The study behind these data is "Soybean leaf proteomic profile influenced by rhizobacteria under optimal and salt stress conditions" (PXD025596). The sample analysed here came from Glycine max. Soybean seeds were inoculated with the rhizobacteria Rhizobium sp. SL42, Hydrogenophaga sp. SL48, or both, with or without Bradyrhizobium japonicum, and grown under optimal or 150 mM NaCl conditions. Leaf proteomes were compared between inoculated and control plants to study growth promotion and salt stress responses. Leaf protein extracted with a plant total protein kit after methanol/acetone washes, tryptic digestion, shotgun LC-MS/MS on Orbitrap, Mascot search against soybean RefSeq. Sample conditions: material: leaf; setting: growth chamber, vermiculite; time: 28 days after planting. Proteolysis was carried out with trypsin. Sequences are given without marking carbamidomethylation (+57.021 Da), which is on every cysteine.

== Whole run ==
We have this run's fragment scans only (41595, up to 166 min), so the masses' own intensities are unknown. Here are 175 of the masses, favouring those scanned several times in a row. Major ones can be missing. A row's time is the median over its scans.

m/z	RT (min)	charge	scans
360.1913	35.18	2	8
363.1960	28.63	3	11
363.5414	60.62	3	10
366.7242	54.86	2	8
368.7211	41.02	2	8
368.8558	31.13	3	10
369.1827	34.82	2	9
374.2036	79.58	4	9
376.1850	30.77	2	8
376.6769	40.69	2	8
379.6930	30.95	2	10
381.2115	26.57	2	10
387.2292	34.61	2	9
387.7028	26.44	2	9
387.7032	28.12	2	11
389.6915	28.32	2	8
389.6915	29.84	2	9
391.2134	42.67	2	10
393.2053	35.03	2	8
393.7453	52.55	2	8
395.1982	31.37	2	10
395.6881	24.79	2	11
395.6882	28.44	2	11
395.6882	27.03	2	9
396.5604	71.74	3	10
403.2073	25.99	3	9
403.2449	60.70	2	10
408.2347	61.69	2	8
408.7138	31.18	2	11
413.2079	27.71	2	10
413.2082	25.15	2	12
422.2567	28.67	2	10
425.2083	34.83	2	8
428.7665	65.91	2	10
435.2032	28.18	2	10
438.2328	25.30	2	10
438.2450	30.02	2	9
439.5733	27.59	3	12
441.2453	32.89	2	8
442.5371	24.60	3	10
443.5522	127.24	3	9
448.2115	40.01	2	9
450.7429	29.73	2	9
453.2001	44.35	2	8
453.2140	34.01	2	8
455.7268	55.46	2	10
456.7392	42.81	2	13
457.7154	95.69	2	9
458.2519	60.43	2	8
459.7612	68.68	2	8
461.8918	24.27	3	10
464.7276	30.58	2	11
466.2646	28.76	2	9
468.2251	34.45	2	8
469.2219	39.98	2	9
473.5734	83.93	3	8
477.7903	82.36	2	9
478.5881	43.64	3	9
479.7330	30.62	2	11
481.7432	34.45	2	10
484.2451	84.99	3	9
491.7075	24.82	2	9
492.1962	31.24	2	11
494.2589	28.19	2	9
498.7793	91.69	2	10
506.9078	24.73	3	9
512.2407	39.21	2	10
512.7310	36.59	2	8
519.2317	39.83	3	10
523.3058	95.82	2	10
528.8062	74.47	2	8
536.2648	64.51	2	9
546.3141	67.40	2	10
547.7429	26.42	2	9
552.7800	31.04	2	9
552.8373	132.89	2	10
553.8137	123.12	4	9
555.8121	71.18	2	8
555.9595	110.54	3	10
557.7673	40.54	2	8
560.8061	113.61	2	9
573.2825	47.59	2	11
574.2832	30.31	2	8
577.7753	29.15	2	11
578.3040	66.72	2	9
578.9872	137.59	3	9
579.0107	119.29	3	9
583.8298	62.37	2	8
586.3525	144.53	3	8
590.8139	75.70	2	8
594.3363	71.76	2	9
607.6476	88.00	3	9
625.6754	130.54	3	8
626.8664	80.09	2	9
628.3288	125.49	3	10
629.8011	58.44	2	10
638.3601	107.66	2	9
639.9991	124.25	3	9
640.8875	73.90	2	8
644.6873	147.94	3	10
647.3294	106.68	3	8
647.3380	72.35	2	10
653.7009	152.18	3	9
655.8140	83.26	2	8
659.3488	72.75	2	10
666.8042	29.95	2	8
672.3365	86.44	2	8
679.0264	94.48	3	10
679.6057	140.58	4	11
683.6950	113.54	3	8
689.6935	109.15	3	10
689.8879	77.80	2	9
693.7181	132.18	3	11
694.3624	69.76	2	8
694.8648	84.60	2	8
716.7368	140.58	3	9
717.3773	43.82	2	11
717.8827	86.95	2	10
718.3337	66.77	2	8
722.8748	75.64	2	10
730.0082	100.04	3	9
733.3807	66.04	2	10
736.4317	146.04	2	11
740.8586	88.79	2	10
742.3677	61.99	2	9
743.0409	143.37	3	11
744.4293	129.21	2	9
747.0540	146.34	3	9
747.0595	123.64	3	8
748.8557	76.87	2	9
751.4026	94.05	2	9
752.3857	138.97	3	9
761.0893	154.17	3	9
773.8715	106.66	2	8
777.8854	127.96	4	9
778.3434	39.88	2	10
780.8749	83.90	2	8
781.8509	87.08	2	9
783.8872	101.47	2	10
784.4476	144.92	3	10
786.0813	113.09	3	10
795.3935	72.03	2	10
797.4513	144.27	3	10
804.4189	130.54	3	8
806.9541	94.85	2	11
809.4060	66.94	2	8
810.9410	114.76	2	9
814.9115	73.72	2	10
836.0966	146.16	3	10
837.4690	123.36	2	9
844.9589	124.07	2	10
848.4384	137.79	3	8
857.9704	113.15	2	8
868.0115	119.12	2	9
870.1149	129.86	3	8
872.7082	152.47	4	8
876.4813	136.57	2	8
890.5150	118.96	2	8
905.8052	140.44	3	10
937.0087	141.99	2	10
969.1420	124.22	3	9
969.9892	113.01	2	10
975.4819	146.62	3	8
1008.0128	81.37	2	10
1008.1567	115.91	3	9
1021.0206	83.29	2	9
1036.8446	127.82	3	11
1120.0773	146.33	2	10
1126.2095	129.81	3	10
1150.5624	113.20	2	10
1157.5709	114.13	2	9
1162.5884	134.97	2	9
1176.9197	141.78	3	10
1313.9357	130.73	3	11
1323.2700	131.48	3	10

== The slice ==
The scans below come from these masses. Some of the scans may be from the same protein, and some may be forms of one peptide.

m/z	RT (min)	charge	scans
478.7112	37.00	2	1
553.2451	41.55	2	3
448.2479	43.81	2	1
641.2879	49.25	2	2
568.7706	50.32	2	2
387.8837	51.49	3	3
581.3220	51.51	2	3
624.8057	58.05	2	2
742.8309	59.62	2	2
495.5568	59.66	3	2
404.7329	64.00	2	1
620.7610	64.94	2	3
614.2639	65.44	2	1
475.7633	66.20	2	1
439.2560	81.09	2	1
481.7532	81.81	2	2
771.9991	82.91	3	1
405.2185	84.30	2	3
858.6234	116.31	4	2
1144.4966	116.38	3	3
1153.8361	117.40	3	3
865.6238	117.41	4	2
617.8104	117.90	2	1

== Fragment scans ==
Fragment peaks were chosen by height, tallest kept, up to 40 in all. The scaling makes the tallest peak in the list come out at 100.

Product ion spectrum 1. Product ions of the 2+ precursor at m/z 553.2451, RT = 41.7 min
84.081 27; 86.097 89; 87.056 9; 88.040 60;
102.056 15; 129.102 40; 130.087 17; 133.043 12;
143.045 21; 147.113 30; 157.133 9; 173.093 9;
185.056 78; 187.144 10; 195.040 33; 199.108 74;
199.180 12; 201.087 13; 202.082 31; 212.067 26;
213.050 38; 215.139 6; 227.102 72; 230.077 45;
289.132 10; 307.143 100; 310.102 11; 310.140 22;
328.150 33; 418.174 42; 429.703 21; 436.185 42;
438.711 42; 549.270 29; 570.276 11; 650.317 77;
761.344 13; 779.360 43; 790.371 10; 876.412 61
Candidates: {"DNPETIECK": 0.99}
Source protein: CP12 domain-containing protein (LOC100803973, A0A0R4J2Y5)
Peak identities:
y1 147.113
y2 307.143
y3 436.185
y4 549.270
y5 650.317
y6 779.360
y7 876.412
y7++ 438.711
b2 230.077
y1-H2O 129.102
y1-NH3 130.087
y2-H2O 289.132
y3-H2O 418.174
y6-H2O 761.344
y7-H2O++ 429.703
b2-H2O 212.067
b2-NH3 213.050
b3-NH3 310.102
a1 88.040
a2 202.082
int(TI-CO) 187.144
int(PE-CO) 199.108
int(TI) 215.139
int(PE) 227.102
int(PET-H2O) 310.140
int(PET) 328.150
int(PETIE) 570.276
imm(K-NH3) 84.081
imm(L/I) 86.097
imm(N) 87.056
imm(E) 102.056
imm(C(cam)) 133.043

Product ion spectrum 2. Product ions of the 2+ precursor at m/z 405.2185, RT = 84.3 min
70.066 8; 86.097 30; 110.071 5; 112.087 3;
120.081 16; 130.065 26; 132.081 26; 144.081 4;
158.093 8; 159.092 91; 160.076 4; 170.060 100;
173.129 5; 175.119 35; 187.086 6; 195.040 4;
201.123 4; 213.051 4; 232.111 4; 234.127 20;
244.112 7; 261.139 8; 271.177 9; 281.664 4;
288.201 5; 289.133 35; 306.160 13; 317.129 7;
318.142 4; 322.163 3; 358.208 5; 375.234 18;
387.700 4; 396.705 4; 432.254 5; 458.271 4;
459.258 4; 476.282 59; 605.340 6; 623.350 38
Candidates: {"ANFSTLR at M+1": 0.80, "anything else": 0.20}
Peak identities:
y1 175.119
y2 288.201
y4 476.282
y5 623.350
y2-NH3 271.177
y4-H2O 458.271
y4-NH3 459.258
y5-H2O 605.340
a2 158.093
imm(L/I) 86.097
imm(R-NH3) 112.087
imm(F) 120.081

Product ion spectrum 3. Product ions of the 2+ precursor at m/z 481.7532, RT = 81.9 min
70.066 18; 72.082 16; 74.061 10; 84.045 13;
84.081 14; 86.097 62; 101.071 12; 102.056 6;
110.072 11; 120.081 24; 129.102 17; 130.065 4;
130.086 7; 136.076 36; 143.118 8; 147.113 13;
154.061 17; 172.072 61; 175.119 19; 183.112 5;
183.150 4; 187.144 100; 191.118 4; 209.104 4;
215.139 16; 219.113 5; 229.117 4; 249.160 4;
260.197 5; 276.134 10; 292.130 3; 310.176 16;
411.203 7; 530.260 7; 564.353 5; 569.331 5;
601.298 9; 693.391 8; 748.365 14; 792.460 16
Candidates: {"TLFAGYYK": 0.99}
Source protein: Long-chain-fatty-acid--CoA ligase (LOC100814965, I1JAD1)
Peak identities:
y1 147.113
y2 310.176
y4 530.260
y5 601.298
y6 748.365
b2 215.139
y1-H2O 129.102
y1-NH3 130.086
a1 74.061
a2 187.144
int(FA-CO) 191.118
int(FA) 219.113
int(FAG) 276.134
int(AGY) 292.130
imm(K-NH3) 84.081
imm(L/I) 86.097
imm(F) 120.081
imm(Y) 136.076

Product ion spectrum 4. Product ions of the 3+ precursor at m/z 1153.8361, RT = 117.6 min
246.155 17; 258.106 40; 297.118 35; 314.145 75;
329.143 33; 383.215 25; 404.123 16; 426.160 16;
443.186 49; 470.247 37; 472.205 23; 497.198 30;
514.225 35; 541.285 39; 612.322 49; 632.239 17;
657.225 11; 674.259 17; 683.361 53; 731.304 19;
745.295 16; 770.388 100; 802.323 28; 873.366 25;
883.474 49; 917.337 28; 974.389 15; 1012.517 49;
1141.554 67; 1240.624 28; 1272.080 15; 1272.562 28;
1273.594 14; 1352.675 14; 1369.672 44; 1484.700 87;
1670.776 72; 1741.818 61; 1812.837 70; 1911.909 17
Candidates: {"NAQEACAGDPTSGECVAAWDEVEELSAAASHAR": 0.99}
Source protein: a variant or close relative of CP12 domain-containing protein (LOC100803973, A0A0R4J2Y5)
Peak identities:
y2 246.155
y3 383.215
y4 470.247
y5 541.285
y6 612.322
y7 683.361
y8 770.388
y9 883.474
y10 1012.517
y11 1141.554
y12 1240.624
y13 1369.672
y14 1484.700
y15 1670.776
y16 1741.818
y17 1812.837
y18 1911.909
y24++ 1272.080
b3 314.145
b4 443.186
b5 514.225
b6 674.259
b7 745.295
b8 802.323
b9 917.337
b3-NH3 297.118
b4-NH3 426.160
b5-NH3 497.198
b6-NH3 657.225
int(QE) 258.106
int(AQE) 329.143
int(CAGD) 404.123
int(PTSGE) 472.205
int(PTSGEC) 632.239

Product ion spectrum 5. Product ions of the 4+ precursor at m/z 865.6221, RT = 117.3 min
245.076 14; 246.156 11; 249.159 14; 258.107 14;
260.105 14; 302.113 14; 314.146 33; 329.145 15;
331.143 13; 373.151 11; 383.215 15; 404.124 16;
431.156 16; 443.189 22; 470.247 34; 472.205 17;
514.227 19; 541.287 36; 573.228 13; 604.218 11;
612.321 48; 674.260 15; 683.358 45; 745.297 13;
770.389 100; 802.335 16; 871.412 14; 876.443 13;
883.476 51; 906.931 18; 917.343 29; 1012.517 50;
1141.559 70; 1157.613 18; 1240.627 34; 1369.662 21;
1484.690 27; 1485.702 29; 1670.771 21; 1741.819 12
Same neutral mass as scan 4, in a different charge state and at about the same time. The peaks in common include that scan's y9, y10, y11, y12, y13, y14, y15 and y16.
Candidates: {"NAQEACAGDPTSGECVAAWDEVEELSAAASHAR": 0.99}
Source protein: a variant or close relative of CP12 domain-containing protein (LOC100803973, A0A0R4J2Y5)
Peak identities:
y2 246.156
y3 383.215
y4 470.247
y5 541.287
y6 612.321
y7 683.358
y8 770.389
y9 883.476
y10 1012.517
y11 1141.559
y12 1240.627
y13 1369.662
y14 1484.690
y15 1670.771
y16 1741.819
y16++ 871.412
y17++ 906.931
b3 314.146
b4 443.189
b5 514.227
b6 674.260
b7 745.297
b9 917.343
int(DE) 245.076
int(QE) 258.107
int(CV) 260.105
int(WD) 302.113
int(AQE) 329.145
int(CVA) 331.143
int(AWD) 373.151
int(CAGD) 404.124
int(WDE) 431.156
int(PTSGE) 472.205
y14 isotope 1485.702

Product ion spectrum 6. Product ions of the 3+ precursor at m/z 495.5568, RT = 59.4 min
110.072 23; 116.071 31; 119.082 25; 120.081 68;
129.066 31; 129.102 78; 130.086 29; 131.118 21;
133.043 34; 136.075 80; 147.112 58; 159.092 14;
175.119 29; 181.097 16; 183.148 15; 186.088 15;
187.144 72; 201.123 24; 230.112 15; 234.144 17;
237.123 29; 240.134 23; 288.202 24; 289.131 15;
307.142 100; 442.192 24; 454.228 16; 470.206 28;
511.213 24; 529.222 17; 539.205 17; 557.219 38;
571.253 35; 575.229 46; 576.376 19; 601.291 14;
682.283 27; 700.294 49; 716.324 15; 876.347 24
Candidates: {"EKDSDPLETYCK": 0.99}
Source protein: CP12 domain-containing protein (LOC100803973, A0A0R4J2Y5)
Peak identities:
y1 147.112
y2 307.142
y3 470.206
y4 571.253
y5 700.294
b5 575.229
y1-H2O 129.102
y1-NH3 130.086
y2-H2O 289.131
y5-H2O 682.283
b2-H2O 240.134
b4-H2O 442.192
b5-H2O 557.219
imm(C(cam)) 133.043
imm(Y) 136.075

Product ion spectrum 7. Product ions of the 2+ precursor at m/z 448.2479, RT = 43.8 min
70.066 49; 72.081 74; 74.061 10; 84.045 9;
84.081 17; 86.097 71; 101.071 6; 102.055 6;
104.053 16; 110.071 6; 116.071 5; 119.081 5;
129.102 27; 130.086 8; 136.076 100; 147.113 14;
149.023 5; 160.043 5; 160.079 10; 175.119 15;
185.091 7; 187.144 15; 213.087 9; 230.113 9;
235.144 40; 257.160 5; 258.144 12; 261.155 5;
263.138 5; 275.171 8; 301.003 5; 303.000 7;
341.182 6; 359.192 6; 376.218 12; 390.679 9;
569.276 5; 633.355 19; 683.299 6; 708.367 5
Candidates: {"VYSGLTQK": 0.95}
Source protein: Long-chain-fatty-acid--CoA ligase (LOC100814965, I1JAD1)
Peak identities:
y1 147.113
y2 275.171
y3 376.218
y6 633.355
b2 263.138
y1-H2O 129.102
y1-NH3 130.086
y2-H2O 257.160
y2-NH3 258.144
y3-NH3 359.192
a2 235.144
int(TQ) 230.113
imm(V) 72.081
imm(T) 74.061
imm(Q-NH3) 84.045
imm(K-NH3) 84.081
imm(L/I) 86.097
imm(Q) 101.071
imm(Y) 136.076

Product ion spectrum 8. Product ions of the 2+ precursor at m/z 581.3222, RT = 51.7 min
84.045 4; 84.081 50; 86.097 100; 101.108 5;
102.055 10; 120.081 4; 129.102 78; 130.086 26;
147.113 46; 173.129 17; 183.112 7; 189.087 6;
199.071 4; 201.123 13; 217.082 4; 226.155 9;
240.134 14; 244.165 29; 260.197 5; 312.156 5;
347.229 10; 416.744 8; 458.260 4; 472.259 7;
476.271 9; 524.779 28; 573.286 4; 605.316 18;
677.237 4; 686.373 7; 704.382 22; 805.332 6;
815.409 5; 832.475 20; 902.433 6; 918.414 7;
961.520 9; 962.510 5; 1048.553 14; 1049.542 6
Candidates: {"ISEKVEESIK": 0.99}
Source protein: CP12 domain-containing protein (LOC100803973, A0A0R4J2Y5)
Peak identities:
y1 147.113
y2 260.197
y3 347.229
y4 476.271
y5 605.316
y6 704.382
y7 832.475
y7++ 416.744
y8 961.520
y9 1048.553
y9++ 524.779
b2 201.123
b4 458.260
b6 686.373
b7 815.409
y1-H2O 129.102
y1-NH3 130.086
y8-H2O++ 472.259
b2-H2O 183.112
b3-H2O 312.156
a2 173.129
int(SE-CO) 189.087
int(SE-H2O) 199.071
int(SE) 217.082
imm(E-H2O) 84.045
imm(K-NH3) 84.081
imm(L/I) 86.097
imm(K) 101.108
imm(E) 102.055

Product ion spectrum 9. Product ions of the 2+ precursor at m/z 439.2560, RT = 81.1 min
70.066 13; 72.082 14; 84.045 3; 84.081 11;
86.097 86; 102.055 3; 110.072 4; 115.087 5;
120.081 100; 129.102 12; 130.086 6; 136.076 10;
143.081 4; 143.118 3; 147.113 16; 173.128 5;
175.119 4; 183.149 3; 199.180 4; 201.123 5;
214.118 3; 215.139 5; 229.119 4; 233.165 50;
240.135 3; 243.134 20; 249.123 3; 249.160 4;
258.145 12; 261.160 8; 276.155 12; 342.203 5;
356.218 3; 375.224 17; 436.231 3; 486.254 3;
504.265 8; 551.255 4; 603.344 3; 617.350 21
Candidates: {"FIIEVEK": 0.99}
Source protein: Long-chain-fatty-acid--CoA ligase (LOC100814965, I1JAD1)
Peak identities:
y1 147.113
y2 276.155
y3 375.224
y4 504.265
y5 617.350
b2 261.160
y1-H2O 129.102
y1-NH3 130.086
y2-H2O 258.145
y4-H2O 486.254
a2 233.165
int(EV-CO) 201.123
int(IE-CO) 215.139
int(EV) 229.119
int(IE) 243.134
int(IEV) 342.203
int(IIE) 356.218
imm(V) 72.082
imm(E-H2O) 84.045
imm(K-NH3) 84.081
imm(L/I) 86.097
imm(E) 102.055
imm(F) 120.081

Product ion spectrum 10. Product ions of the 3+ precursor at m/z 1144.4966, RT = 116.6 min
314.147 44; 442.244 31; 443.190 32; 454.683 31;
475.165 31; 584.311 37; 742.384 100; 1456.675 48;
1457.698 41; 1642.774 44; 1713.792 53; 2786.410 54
Candidates: {"NAQEACAGDPTSGECVAAWDEVEELSAAASHAK": 0.90}
Source protein: CP12 domain-containing protein (LOC100803973, A0A0R4J2Y5)
Peak identities:
y4 442.244
y6 584.311
y8 742.384
y14 1456.675
y15 1642.774
y16 1713.792
b3 314.147
b4 443.190

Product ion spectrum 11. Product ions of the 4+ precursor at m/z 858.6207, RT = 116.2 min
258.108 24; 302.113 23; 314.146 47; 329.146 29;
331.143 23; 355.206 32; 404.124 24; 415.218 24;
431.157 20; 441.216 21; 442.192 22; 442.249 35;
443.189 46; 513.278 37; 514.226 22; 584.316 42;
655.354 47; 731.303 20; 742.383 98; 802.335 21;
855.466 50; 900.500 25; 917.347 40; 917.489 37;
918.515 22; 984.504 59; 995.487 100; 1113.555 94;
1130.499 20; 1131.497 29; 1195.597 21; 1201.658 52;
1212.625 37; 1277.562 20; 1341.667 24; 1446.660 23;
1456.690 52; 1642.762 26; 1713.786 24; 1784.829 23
Same neutral mass as scan 10, at another charge and at about the same time. Shared peaks include scan 10's b3, b4, y6, y8, y14 and y15.
Candidates: {"NAQEACAGDPTSGECVAAWDEVEELSAAASHAK": 0.99}
Source protein: CP12 domain-containing protein (LOC100803973, A0A0R4J2Y5)
Peak identities:
y3 355.206
y5 513.278
y6 584.316
y7 655.354
y8 742.383
y9 855.466
y10 984.504
y11 1113.555
y12 1212.625
y13 1341.667
y14 1456.690
y15 1642.762
y17 1784.829
b3 314.146
b4 443.189
b5 514.226
b9 917.347
y12-NH3 1195.597
int(QE) 258.108
int(WD) 302.113
int(AQE) 329.146
int(CVA) 331.143
int(CAGD) 404.124
int(WDE) 431.157
Probably co-isolated: FDGITHVGGDMFVSIPSADAIYMK [z=3] - y3 441.216, y9 995.487, b11 1130.499, b12 1277.562

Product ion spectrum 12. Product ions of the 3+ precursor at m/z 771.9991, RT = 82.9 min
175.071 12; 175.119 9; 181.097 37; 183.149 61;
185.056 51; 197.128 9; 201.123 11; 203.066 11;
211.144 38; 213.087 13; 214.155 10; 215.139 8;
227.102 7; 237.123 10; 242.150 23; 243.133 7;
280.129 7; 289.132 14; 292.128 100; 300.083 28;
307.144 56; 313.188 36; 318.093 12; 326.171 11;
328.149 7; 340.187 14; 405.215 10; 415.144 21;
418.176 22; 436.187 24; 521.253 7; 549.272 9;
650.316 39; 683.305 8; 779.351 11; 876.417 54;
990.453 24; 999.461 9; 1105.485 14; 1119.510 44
Relative to scan 1, the neutral mass is about 1208.50 Da heavier. Shared peaks include scan 1's y2, y3, y4, y5, y6 and y7.
Candidates: {"DSDPLETYCKDNPETIECK": 0.99}
Source protein: CP12 domain-containing protein (LOC100803973, A0A0R4J2Y5)
Peak identities:
y2 307.144
y3 436.187
y4 549.272
y5 650.316
y6 779.351
y7 876.417
y8 990.453
y9 1105.485
b2 203.066
b3 318.093
b4 415.144
y2-H2O 289.132
y3-H2O 418.176
b2-H2O 185.056
b3-H2O 300.083
a2 175.071
int(PL-CO) 183.149
int(TI-H2O) 197.128
int(PL) 211.144
int(DP) 213.087
int(TI) 215.139
int(PE) 227.102
int(LE) 243.133
int(DPL) 326.171
int(PET) 328.149
int(PLE) 340.187

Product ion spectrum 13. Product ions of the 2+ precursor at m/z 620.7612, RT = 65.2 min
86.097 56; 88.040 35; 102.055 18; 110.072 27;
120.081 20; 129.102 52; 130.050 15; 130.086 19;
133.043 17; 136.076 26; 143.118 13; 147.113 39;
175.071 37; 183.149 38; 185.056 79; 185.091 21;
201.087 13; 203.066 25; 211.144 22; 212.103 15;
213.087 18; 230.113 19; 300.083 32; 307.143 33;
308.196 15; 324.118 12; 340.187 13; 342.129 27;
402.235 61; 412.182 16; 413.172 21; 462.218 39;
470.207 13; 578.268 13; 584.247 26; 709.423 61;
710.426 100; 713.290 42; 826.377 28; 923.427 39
Candidates: {"DSDPLENYCK": 0.99}
Source protein: a variant or close relative of CP12 domain-containing protein (LOC100803973, A0A0R4J2Y5)
Peak identities:
y1 147.113
y2 307.143
y3 470.207
y4 584.247
y5 713.290
y6 826.377
y7 923.427
y7++ 462.218
b2 203.066
y1-H2O 129.102
y1-NH3 130.086
b2-H2O 185.056
b3-H2O 300.083
a1 88.040
a2 175.071
int(PL-CO) 183.149
int(DP-CO) 185.091
int(PL) 211.144
int(DP) 213.087
int(PLE) 340.187
imm(L/I) 86.097
imm(E) 102.055
imm(C(cam)) 133.043
imm(Y) 136.076

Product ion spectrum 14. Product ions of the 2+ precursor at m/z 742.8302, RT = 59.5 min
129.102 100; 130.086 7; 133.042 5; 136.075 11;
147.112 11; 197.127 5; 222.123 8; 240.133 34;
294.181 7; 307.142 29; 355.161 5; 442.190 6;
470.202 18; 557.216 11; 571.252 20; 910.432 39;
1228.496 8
Same neutral mass as scan 6, at another charge and at about the same time. Shared peaks include scan 6's y1, y2, y3 and y4.
Candidates: {"EKDSDPLETYCK": 0.90}
Source protein: CP12 domain-containing protein (LOC100803973, A0A0R4J2Y5)
Peak identities:
y1 147.112
y2 307.142
y3 470.202
y4 571.252
y7 910.432
y1-H2O 129.102
y1-NH3 130.086
b2-H2O 240.133
b3-H2O 355.161
b4-H2O 442.190
b5-H2O 557.216
imm(C(cam)) 133.042
imm(Y) 136.075

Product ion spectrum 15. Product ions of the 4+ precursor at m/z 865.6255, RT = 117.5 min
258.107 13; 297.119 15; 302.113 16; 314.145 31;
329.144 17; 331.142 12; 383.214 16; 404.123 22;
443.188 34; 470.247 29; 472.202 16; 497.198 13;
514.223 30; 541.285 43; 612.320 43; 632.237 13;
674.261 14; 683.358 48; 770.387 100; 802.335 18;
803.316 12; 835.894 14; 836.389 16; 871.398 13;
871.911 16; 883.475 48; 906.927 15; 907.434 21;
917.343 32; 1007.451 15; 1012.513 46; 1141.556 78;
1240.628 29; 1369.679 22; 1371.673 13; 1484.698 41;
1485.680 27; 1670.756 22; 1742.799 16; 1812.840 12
The same neutral mass as scan 4, in a different charge state and at about the same time. Recurring here: scan 4's y9, y10, y11, y12, y13, y14, y15 and y17.
Candidates: {"NAQEACAGDPTSGECVAAWDEVEELSAAASHAR": 0.99}
Source protein: a variant or close relative of CP12 domain-containing protein (LOC100803973, A0A0R4J2Y5)
Peak identities:
y3 383.214
y4 470.247
y5 541.285
y6 612.320
y7 683.358
y8 770.387
y9 883.475
y10 1012.513
y11 1141.556
y12 1240.628
y13 1369.679
y14 1484.698
y15 1670.756
y15++ 835.894
y16++ 871.398
y17 1812.840
y17++ 906.927
b3 314.145
b4 443.188
b5 514.223
b6 674.261
b9 917.343
b3-NH3 297.119
b5-NH3 497.198
int(QE) 258.107
int(WD) 302.113
int(AQE) 329.144
int(CVA) 331.142
int(CAGD) 404.123
int(PTSGE) 472.202
int(PTSGEC) 632.237
y15++ isotope 836.389
y17++ isotope 907.434

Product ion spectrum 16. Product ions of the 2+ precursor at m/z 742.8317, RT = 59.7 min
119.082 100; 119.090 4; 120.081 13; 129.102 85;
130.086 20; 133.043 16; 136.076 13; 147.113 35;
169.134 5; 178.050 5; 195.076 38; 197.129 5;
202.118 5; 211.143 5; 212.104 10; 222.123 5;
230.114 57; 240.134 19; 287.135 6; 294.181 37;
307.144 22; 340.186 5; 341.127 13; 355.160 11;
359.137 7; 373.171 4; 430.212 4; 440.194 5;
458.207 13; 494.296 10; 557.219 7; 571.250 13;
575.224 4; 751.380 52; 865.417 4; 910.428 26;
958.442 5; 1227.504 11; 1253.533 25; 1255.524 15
Same neutral mass as scan 6, at another charge and at about the same time. The peaks in common include scan 6's b5, y1, y2 and y4.
Candidates: {"EKDSDPLETYCK": 0.99}
Source protein: CP12 domain-containing protein (LOC100803973, A0A0R4J2Y5)
Peak identities:
y1 147.113
y2 307.144
y4 571.250
y7 910.428
y10 1227.504
b3 373.171
b5 575.224
y1-H2O 129.102
y1-NH3 130.086
b2-H2O 240.134
b3-H2O 355.160
b5-H2O 557.219
int(PLE) 340.186
imm(C(cam)) 133.043
imm(Y) 136.076
Probably co-isolated: TQGGCNNPCTVFK [z=2] - b2 230.114, b3 287.135, y2 294.181, y4 494.296, y6 751.380, y7 865.417, y11 1253.533

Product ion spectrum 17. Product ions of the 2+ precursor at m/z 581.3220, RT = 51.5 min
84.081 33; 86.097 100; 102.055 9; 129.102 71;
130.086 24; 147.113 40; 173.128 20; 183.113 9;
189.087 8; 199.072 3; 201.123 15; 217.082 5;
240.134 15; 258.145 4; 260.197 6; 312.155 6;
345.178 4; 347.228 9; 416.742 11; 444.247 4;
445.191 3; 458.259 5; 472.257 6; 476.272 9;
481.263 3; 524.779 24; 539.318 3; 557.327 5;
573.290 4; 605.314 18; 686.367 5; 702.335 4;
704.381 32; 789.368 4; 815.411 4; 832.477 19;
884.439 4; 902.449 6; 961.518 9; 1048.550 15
Same precursor as scan 8 and at about the same time. Recurring here: scan 8's y4, y5, y6, y7, y7++, y8, y9 and y9++.
Candidates: {"ISEKVEESIK": 0.99}
Source protein: CP12 domain-containing protein (LOC100803973, A0A0R4J2Y5)
Peak identities:
y1 147.113
y2 260.197
y3 347.228
y4 476.272
y5 605.314
y6 704.381
y7 832.477
y7++ 416.742
y8 961.518
y8++ 481.263
y9 1048.550
y9++ 524.779
b2 201.123
b4 458.259
b5 557.327
b6 686.367
b7 815.411
b8 902.449
y1-H2O 129.102
y1-NH3 130.086
y8-H2O++ 472.257
b2-H2O 183.113
b3-H2O 312.155
b5-H2O 539.318
b8-H2O 884.439
a2 173.128
int(SE-CO) 189.087
int(SE-H2O) 199.072
int(SE) 217.082
int(EK-H2O) 240.134
int(EK) 258.145
int(SEK) 345.178
int(SEKV) 444.247
int(VEES) 445.191
imm(K-NH3) 84.081
imm(L/I) 86.097
imm(E) 102.055

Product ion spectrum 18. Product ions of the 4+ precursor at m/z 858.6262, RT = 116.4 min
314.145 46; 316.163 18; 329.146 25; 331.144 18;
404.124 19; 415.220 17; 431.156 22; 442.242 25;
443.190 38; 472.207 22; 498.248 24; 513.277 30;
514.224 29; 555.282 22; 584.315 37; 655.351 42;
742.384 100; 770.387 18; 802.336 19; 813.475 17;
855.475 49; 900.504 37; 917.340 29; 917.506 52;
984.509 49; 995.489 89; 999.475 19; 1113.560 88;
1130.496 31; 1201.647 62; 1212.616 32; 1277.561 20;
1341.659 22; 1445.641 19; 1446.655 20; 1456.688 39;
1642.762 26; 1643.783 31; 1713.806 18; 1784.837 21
Same neutral mass as scan 10, at another charge and at about the same time. Shared peaks include that scan's b3, b4, y4, y6, y8, y14, y15 and y16.
Candidates: {"NAQEACAGDPTSGECVAAWDEVEELSAAASHAK": 0.99}
Source protein: CP12 domain-containing protein (LOC100803973, A0A0R4J2Y5)
Peak identities:
y4 442.242
y5 513.277
y6 584.315
y7 655.351
y8 742.384
y9 855.475
y10 984.509
y11 1113.560
y12 1212.616
y13 1341.659
y14 1456.688
y15 1642.762
y16 1713.806
y17 1784.837
b3 314.145
b4 443.190
b5 514.224
b9 917.340
int(AQE) 329.146
int(CVA) 331.144
int(CAGD) 404.124
int(WDE) 431.156
int(PTSGE) 472.207
Probably co-isolated: FDGITHVGGDMFVSIPSADAIYMK [z=3] - b7 770.387, y9 995.489, b11 1130.496, b12 1277.561

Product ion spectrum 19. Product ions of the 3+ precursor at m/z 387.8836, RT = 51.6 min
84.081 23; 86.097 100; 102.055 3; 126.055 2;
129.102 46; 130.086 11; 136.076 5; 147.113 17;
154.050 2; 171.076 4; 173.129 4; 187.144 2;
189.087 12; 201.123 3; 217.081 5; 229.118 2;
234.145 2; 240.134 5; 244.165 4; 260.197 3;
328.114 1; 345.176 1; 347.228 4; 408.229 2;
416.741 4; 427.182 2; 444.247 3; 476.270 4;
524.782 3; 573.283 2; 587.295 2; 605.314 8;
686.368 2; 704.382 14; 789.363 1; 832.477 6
Same neutral mass as scan 17, in a different charge state and at about the same time. Recurring here: that scan's y2, y3, y4, y5, y6, y7, y7++ and y9++.
Candidates: {"ISEKVEESIK": 0.99}
Source protein: CP12 domain-containing protein (LOC100803973, A0A0R4J2Y5)
Peak identities:
y1 147.113
y2 260.197
y3 347.228
y4 476.270
y5 605.314
y6 704.382
y7 832.477
y7++ 416.741
y9++ 524.782
b2 201.123
b6 686.368
y1-H2O 129.102
y1-NH3 130.086
y7-NH3++ 408.229
a2 173.129
int(SE-CO) 189.087
int(SE) 217.081
int(VE) 229.118
int(SEK) 345.176
int(SEKV) 444.247
imm(K-NH3) 84.081
imm(L/I) 86.097
imm(E) 102.055

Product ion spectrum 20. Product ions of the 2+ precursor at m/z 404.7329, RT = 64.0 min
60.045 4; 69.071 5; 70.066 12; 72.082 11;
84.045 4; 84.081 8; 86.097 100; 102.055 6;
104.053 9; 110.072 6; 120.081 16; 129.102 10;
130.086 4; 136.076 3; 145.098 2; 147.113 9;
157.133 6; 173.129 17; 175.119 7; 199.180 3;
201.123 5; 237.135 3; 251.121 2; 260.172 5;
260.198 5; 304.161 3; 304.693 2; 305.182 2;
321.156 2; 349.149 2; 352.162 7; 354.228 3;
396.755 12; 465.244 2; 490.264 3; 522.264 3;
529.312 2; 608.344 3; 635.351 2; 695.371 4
Candidates: {"ISSGGFLK": 0.95}
Source protein: Long-chain-fatty-acid--CoA ligase (LOC100814965, I1JAD1)
Peak identities:
y1 147.113
y2 260.198
y6 608.344
y7 695.371
b2 201.123
y1-H2O 129.102
y1-NH3 130.086
a2 173.129
int(SGGF) 349.149
imm(S) 60.045
imm(K-NH3) 84.081
imm(L/I) 86.097
imm(F) 120.081

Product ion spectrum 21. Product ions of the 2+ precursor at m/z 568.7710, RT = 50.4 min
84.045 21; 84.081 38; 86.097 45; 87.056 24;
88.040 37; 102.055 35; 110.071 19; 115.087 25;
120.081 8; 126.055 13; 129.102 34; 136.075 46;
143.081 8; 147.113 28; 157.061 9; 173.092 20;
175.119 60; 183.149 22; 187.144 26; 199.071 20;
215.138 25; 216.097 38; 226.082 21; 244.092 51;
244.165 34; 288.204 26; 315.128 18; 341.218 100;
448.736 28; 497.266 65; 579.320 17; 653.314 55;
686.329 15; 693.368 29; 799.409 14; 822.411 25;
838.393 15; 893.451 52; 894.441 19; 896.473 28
Candidates: {"NEAENYQIR": 0.99}
Source protein: Protein TIC 214 (TIC214, Q2PMP0)
Peak identities:
y1 175.119
y2 288.204
y4 579.320
y5 693.368
y6 822.411
y7 893.451
b2 244.092
b3 315.128
b2-H2O 226.082
a1 87.056
a2 216.097
imm(E-H2O) 84.045
imm(L/I) 86.097
imm(E) 102.055
imm(Y) 136.075

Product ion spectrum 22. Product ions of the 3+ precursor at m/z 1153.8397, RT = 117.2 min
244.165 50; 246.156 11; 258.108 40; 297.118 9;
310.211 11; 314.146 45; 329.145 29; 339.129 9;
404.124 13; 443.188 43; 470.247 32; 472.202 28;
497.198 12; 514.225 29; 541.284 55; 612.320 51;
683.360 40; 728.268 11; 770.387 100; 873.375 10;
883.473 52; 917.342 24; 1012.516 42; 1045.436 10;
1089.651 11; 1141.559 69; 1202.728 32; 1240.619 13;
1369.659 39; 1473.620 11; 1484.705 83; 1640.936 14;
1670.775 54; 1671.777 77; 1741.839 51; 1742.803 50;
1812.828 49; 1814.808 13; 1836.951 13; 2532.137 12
Same precursor as scan 4 and at about the same time. The peaks in common include that scan's y8, y9, y10, y11, y12, y13, y14 and y15.
Candidates: {"NAQEACAGDPTSGECVAAWDEVEELSAAASHAR": 0.90}
Source protein: a variant or close relative of CP12 domain-containing protein (LOC100803973, A0A0R4J2Y5)
Peak identities:
y2 246.156
y4 470.247
y5 541.284
y6 612.320
y7 683.360
y8 770.387
y9 883.473
y10 1012.516
y11 1141.559
y12 1240.619
y13 1369.659
y14 1484.705
y15 1670.775
y28++ 1473.620
b3 314.146
b4 443.188
b5 514.225
b9 917.342
b3-NH3 297.118
b5-NH3 497.198
b7-NH3 728.268
int(QE) 258.108
int(AQE) 329.145
int(CAGD) 404.124
int(PTSGE) 472.202
y15 isotope 1671.777

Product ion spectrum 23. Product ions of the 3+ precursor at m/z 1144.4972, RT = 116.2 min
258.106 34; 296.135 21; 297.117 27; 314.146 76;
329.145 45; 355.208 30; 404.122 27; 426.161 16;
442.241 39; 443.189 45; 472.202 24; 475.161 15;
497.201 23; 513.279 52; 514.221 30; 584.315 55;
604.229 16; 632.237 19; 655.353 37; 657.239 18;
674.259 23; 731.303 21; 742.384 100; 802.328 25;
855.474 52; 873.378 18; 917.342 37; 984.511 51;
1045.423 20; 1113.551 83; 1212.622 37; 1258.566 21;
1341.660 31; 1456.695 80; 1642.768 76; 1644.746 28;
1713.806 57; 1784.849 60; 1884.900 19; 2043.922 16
Same precursor as scan 10 and at about the same time. Shared peaks include that scan's b3, b4, y4, y6, y8, y14, y15 and y16.
Candidates: {"NAQEACAGDPTSGECVAAWDEVEELSAAASHAK": 0.99}
Source protein: CP12 domain-containing protein (LOC100803973, A0A0R4J2Y5)
Peak identities:
y3 355.208
y4 442.241
y5 513.279
y6 584.315
y7 655.353
y8 742.384
y9 855.474
y10 984.511
y11 1113.551
y12 1212.622
y13 1341.660
y14 1456.695
y15 1642.768
y16 1713.806
y17 1784.849
b3 314.146
b4 443.189
b5 514.221
b6 674.259
b9 917.342
b3-H2O 296.135
b3-NH3 297.117
b4-NH3 426.161
b5-NH3 497.201
int(AQE) 329.145
int(CAGD) 404.122
int(PTSGE) 472.202
int(PTSGEC) 632.237

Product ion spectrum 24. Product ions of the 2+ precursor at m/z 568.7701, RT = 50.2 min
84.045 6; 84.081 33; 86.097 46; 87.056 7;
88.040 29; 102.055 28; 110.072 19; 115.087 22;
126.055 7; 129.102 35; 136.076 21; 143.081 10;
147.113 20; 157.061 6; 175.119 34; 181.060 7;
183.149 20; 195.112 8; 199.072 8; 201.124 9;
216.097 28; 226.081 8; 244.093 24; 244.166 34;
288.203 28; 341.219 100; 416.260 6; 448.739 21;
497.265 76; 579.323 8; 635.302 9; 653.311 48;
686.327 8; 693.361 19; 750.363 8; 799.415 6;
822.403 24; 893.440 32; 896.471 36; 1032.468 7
The same precursor as scan 21 and at about the same time. Shared peaks include that scan's b2, y1, y2, y4, y5, y6 and y7.
Candidates: {"NEAENYQIR": 0.99}
Source protein: Protein TIC 214 (TIC214, Q2PMP0)
Peak identities:
y1 175.119
y2 288.203
y3 416.260
y4 579.323
y5 693.361
y6 822.403
y7 893.440
b2 244.093
b2-H2O 226.081
a1 87.056
a2 216.097
imm(E-H2O) 84.045
imm(L/I) 86.097
imm(E) 102.055
imm(Y) 136.076

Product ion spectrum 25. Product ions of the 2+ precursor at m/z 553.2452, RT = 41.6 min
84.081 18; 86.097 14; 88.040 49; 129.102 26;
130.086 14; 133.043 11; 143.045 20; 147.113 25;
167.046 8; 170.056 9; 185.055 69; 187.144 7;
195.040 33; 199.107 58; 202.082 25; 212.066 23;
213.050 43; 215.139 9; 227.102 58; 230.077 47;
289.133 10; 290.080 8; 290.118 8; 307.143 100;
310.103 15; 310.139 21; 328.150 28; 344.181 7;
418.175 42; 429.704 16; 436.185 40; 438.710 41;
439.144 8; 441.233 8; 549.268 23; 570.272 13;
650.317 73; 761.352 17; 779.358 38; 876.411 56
Same precursor as scan 1 and at about the same time. Shared peaks include that scan's y1, y2, y3, y4, y5, y6, y7 and y7++.
Candidates: {"DNPETIECK": 0.99}
Source protein: CP12 domain-containing protein (LOC100803973, A0A0R4J2Y5)
Peak identities:
y1 147.113
y2 307.143
y3 436.185
y4 549.268
y5 650.317
y6 779.358
y7 876.411
y7++ 438.710
b2 230.077
y1-H2O 129.102
y1-NH3 130.086
y2-H2O 289.133
y2-NH3 290.118
y3-H2O 418.175
y6-H2O 761.352
y7-H2O++ 429.704
b2-H2O 212.066
b2-NH3 213.050
b3-NH3 310.103
b4-NH3 439.144
a1 88.040
a2 202.082
int(TI-CO) 187.144
int(PE-CO) 199.107
int(TI) 215.139
int(PE) 227.102
int(EC) 290.080
int(PET-H2O) 310.139
int(PET) 328.150
int(ETI) 344.181
int(PETI) 441.233
int(PETIE) 570.272
imm(K-NH3) 84.081
imm(L/I) 86.097
imm(C(cam)) 133.043

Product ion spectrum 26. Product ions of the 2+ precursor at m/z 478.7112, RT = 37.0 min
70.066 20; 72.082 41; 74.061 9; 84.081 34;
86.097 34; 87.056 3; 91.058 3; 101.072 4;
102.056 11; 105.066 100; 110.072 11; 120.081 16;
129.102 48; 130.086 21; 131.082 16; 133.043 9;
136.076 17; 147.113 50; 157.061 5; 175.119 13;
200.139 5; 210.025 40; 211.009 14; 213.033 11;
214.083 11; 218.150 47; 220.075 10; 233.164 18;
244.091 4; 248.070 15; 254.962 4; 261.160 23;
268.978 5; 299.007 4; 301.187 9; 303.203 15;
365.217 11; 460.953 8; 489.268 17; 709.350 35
Candidates: {"SCGYGEGVK": 0.99}
Source protein: Long-chain-fatty-acid--CoA ligase (LOC100814965, I1JAD1)
Peak identities:
y1 147.113
y3 303.203
y5 489.268
y7 709.350
b2 248.070
y1-H2O 129.102
y1-NH3 130.086
a2 220.075
int(GEG) 244.091
imm(V) 72.082
imm(K-NH3) 84.081
imm(E) 102.056
imm(C(cam)) 133.043
imm(Y) 136.076

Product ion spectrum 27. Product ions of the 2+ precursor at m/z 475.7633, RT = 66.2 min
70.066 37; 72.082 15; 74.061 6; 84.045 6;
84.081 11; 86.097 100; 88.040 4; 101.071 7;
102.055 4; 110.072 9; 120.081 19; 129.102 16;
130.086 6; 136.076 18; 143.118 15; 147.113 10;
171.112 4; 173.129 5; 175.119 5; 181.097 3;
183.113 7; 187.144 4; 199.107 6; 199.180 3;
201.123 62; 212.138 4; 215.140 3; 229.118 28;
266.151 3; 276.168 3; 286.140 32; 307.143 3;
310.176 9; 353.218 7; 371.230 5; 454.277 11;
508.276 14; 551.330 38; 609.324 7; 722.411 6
Candidates: {"DLITPTYK": 0.99}
Source protein: Long-chain-fatty-acid--CoA ligase (LOC100814965, I1JAD1)
Peak identities:
y1 147.113
y2 310.176
y4 508.276
y5 609.324
y6 722.411
b2 229.118
y1-H2O 129.102
y1-NH3 130.086
a1 88.040
a2 201.123
int(TP-CO) 171.112
int(TP-H2O) 181.097
int(IT-CO) 187.144
int(TP) 199.107
int(IT) 215.140
imm(P) 70.066
imm(T) 74.061
imm(K-NH3) 84.081
imm(L/I) 86.097
imm(Y) 136.076

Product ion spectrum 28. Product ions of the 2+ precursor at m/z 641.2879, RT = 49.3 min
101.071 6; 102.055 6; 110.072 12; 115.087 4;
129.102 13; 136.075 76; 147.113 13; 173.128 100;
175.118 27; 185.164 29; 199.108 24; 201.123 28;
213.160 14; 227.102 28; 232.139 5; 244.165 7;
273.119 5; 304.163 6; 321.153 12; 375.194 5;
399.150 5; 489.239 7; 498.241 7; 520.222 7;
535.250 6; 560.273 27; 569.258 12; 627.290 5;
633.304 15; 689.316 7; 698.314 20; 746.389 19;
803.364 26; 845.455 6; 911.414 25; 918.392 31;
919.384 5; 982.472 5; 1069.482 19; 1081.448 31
Candidates: {"SIYDNEANAER": 0.99}
Source protein: Protein TIC 214 (TIC214, Q2PMP0)
Peak identities:
y1 175.118
y2 304.163
y3 375.194
y4 489.239
y5 560.273
y6 689.316
y7 803.364
y8 918.392
y9 1081.448
b2 201.123
a2 173.128
imm(E) 102.055
imm(Y) 136.075

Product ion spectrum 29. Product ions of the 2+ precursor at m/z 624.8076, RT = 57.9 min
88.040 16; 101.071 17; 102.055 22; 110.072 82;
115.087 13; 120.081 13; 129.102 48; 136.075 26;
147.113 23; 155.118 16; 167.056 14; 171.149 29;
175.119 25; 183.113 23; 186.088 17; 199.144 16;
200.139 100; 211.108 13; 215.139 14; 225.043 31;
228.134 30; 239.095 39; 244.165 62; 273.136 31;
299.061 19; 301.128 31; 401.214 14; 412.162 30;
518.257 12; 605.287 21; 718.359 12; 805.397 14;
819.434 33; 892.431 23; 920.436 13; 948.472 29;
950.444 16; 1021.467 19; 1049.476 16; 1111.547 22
Candidates: {"NLESSISNQEK": 0.99}
Source protein: Protein TIC 214 (TIC214, Q2PMP0)
Peak identities:
y1 147.113
y4 518.257
y5 605.287
y6 718.359
y7 805.397
y8 892.431
y9 1021.467
b2 228.134
y1-H2O 129.102
b2-NH3 211.108
a2 200.139
imm(Q) 101.071
imm(E) 102.055

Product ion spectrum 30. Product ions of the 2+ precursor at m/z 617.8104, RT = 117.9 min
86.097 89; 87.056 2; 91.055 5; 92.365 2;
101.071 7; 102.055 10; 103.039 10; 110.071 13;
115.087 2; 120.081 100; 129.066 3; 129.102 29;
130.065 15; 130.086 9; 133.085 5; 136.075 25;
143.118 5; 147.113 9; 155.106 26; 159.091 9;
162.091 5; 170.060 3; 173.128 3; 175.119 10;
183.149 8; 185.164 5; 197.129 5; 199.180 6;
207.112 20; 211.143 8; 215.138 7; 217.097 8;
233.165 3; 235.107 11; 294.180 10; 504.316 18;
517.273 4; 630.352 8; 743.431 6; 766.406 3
Candidates: {"FSSFFDPIFK": 0.85, "anything else": 0.15}
Source protein: Protein TIC 214 (TIC214, Q2PMP0)
Peak identities:
y1 147.113
y2 294.180
y4 504.316
y6 766.406
b2 235.107
y1-H2O 129.102
y1-NH3 130.086
b2-H2O 217.097
a2 207.112
int(PI-CO) 183.149
int(PI) 211.143
imm(L/I) 86.097
imm(F) 120.081

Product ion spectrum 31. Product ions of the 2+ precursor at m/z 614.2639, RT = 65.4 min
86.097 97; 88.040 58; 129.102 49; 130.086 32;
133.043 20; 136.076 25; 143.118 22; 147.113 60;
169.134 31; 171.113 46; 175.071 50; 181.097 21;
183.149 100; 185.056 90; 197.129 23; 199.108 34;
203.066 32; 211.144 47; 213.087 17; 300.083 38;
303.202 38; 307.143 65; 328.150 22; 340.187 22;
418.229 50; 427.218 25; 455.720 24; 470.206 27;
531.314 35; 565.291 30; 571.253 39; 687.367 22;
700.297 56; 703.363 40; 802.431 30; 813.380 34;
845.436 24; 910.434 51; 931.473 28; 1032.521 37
Compared with scan 14, this peptide measures about 257.13 Da lighter. The peaks in common include that scan's y1, y2, y3, y4 and y7.
Candidates: {"DSDPLETYCK": 0.99}
Source protein: CP12 domain-containing protein (LOC100803973, A0A0R4J2Y5)
Peak identities:
y1 147.113
y2 307.143
y3 470.206
y4 571.253
y5 700.297
y6 813.380
y7 910.434
y7++ 455.720
b2 203.066
y1-H2O 129.102
y1-NH3 130.086
b2-H2O 185.056
b3-H2O 300.083
a1 88.040
a2 175.071
int(PL-CO) 183.149
int(PL) 211.144
int(DP) 213.087
int(PLE) 340.187
imm(L/I) 86.097
imm(C(cam)) 133.043
imm(Y) 136.076

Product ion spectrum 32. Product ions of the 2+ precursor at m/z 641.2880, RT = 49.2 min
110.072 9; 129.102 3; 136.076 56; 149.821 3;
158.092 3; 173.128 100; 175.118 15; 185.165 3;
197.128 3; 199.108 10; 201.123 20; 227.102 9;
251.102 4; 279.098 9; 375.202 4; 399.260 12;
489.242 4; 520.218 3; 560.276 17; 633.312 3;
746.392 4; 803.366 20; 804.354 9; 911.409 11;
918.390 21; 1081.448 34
Same precursor as scan 28 and at about the same time. Recurring here: that scan's b2, y1, y3, y4, y5, y7, y8 and y9.
Candidates: {"SIYDNEANAER": 0.99}
Source protein: Protein TIC 214 (TIC214, Q2PMP0)
Peak identities:
y1 175.118
y3 375.202
y4 489.242
y5 560.276
y7 803.366
y8 918.390
y9 1081.448
b2 201.123
y1-NH3 158.092
a2 173.128
int(YD-CO) 251.102
int(YD) 279.098
imm(Y) 136.076

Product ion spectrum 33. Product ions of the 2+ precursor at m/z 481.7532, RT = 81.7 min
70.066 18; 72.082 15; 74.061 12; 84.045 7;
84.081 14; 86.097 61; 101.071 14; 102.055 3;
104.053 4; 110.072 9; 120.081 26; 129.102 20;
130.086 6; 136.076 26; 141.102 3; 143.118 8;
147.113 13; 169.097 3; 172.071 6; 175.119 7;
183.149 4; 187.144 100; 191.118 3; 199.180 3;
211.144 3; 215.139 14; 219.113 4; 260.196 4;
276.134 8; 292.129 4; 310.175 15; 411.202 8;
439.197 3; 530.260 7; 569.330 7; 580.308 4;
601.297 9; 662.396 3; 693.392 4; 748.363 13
The same precursor as scan 3 and at about the same time. Shared peaks include that scan's b2, y1, y2, y4, y5 and y6.
Candidates: {"TLFAGYYK": 0.99}
Source protein: Long-chain-fatty-acid--CoA ligase (LOC100814965, I1JAD1)
Peak identities:
y1 147.113
y2 310.175
y4 530.260
y5 601.297
y6 748.363
b2 215.139
y1-H2O 129.102
y1-NH3 130.086
a1 74.061
a2 187.144
int(FA-CO) 191.118
int(FA) 219.113
int(FAG) 276.134
int(AGY) 292.129
int(FAGY) 439.197
imm(K-NH3) 84.081
imm(L/I) 86.097
imm(F) 120.081
imm(Y) 136.076

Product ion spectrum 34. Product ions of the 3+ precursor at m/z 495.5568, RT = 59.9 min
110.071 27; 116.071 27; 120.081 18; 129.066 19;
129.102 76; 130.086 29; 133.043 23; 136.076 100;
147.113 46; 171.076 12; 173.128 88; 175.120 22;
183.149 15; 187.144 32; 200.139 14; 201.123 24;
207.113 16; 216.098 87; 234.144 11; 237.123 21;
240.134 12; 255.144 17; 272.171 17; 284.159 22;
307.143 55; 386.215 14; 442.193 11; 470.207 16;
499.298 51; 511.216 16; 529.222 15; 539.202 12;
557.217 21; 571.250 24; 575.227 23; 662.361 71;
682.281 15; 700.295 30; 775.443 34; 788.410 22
The same precursor as scan 6. Recurring here: that scan's b5, y1, y2, y3, y4 and y5.
Candidates: {"EKDSDPLETYCK": 0.99}
Source protein: CP12 domain-containing protein (LOC100803973, A0A0R4J2Y5)
Peak identities:
y1 147.113
y2 307.143
y3 470.207
y4 571.250
y5 700.295
b5 575.227
y1-H2O 129.102
y1-NH3 130.086
y5-H2O 682.281
b2-H2O 240.134
b4-H2O 442.193
b5-H2O 557.217
imm(C(cam)) 133.043
imm(Y) 136.076

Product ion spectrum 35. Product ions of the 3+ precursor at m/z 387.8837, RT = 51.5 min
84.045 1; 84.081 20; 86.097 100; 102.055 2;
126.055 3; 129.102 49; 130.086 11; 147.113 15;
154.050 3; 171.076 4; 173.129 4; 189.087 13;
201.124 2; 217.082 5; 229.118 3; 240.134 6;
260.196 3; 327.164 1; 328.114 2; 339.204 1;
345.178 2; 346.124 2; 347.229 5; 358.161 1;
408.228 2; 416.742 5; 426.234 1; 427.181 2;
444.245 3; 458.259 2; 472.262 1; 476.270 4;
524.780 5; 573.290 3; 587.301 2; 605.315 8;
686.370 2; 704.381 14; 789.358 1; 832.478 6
Same neutral mass as scan 17, at another charge and at about the same time. Shared peaks include scan 17's y2, y3, y4, y5, y6, y7, y7++ and y9++.
Candidates: {"ISEKVEESIK": 0.99}
Source protein: CP12 domain-containing protein (LOC100803973, A0A0R4J2Y5)
Peak identities:
y1 147.113
y2 260.196
y3 347.229
y4 476.270
y5 605.315
y6 704.381
y7 832.478
y7++ 416.742
y9++ 524.780
b2 201.124
b4 458.259
b6 686.370
y1-H2O 129.102
y1-NH3 130.086
y5-H2O 587.301
y7-NH3++ 408.228
y8-H2O++ 472.262
a2 173.129
int(SE-CO) 189.087
int(SE) 217.082
int(VE) 229.118
int(SEK-H2O) 327.164
int(EES-H2O) 328.114
int(SEK) 345.178
int(EES) 346.124
int(VEE) 358.161
int(SEKV) 444.245
imm(E-H2O) 84.045
imm(K-NH3) 84.081
imm(L/I) 86.097
imm(E) 102.055

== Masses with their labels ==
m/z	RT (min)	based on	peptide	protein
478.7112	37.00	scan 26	SCGYGEGVK	Long-chain-fatty-acid--CoA ligase (I1JAD1)
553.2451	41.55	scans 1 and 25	DNPETIECK	CP12 domain-containing protein (A0A0R4J2Y5)
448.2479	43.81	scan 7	VYSGLTQK	Long-chain-fatty-acid--CoA ligase (I1JAD1)
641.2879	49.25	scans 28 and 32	SIYDNEANAER	TIC214
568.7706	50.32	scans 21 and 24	NEAENYQIR	TIC214
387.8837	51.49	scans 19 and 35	ISEKVEESIK	CP12 domain-containing protein (A0A0R4J2Y5)
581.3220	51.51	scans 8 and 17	ISEKVEESIK	CP12 domain-containing protein (A0A0R4J2Y5)
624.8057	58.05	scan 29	NLESSISNQEK	TIC214
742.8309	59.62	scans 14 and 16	EKDSDPLETYCK	CP12 domain-containing protein (A0A0R4J2Y5)
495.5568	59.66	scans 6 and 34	EKDSDPLETYCK	CP12 domain-containing protein (A0A0R4J2Y5)
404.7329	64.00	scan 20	ISSGGFLK	Long-chain-fatty-acid--CoA ligase (I1JAD1)
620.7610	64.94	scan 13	DSDPLENYCK	a variant or close relative of CP12 domain-containing protein (A0A0R4J2Y5)
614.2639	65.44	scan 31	DSDPLETYCK	CP12 domain-containing protein (A0A0R4J2Y5)
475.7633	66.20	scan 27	DLITPTYK	Long-chain-fatty-acid--CoA ligase (I1JAD1)
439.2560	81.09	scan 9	FIIEVEK	Long-chain-fatty-acid--CoA ligase (I1JAD1)
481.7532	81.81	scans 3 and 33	TLFAGYYK	Long-chain-fatty-acid--CoA ligase (I1JAD1)
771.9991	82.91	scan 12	DSDPLETYCKDNPETIECK	CP12 domain-containing protein (A0A0R4J2Y5)
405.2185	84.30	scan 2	ANFSTLR at M+1 (uncertain)	-
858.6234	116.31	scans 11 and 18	NAQEACAGDPTSGECVAAWDEVEELSAAASHAK	CP12 domain-containing protein (A0A0R4J2Y5)
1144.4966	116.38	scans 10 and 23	NAQEACAGDPTSGECVAAWDEVEELSAAASHAK	CP12 domain-containing protein (A0A0R4J2Y5)
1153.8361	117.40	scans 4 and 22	NAQEACAGDPTSGECVAAWDEVEELSAAASHAR	a variant or close relative of CP12 domain-containing protein (A0A0R4J2Y5)
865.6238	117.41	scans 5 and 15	NAQEACAGDPTSGECVAAWDEVEELSAAASHAR	a variant or close relative of CP12 domain-containing protein (A0A0R4J2Y5)
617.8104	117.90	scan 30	FSSFFDPIFK	TIC214

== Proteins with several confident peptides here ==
- Scans 1, 4, 5, 6, 8, 10, 11, 12, 13, 14, 15, 16, 17, 18, 19, 22, 23, 25, 31, 34 and 35: 8 peptides of CP12 domain-containing protein (LOC100803973, A0A0R4J2Y5) or of its close relatives.
- Scans 3, 7, 9, 20, 26, 27 and 33: 6 peptides of Long-chain-fatty-acid--CoA ligase (LOC100814965, I1JAD1). These scans cover residues 6-12, 97-105, 328-343, 476-483 and 629-636 of its 671 residues.
- Scans 21, 24, 28, 29, 30 and 32: 4 peptides of Protein TIC 214 (TIC214, Q2PMP0). These scans cover residues 615-623, 912-921, 1141-1151 and 1489-1499 of its 1792 residues.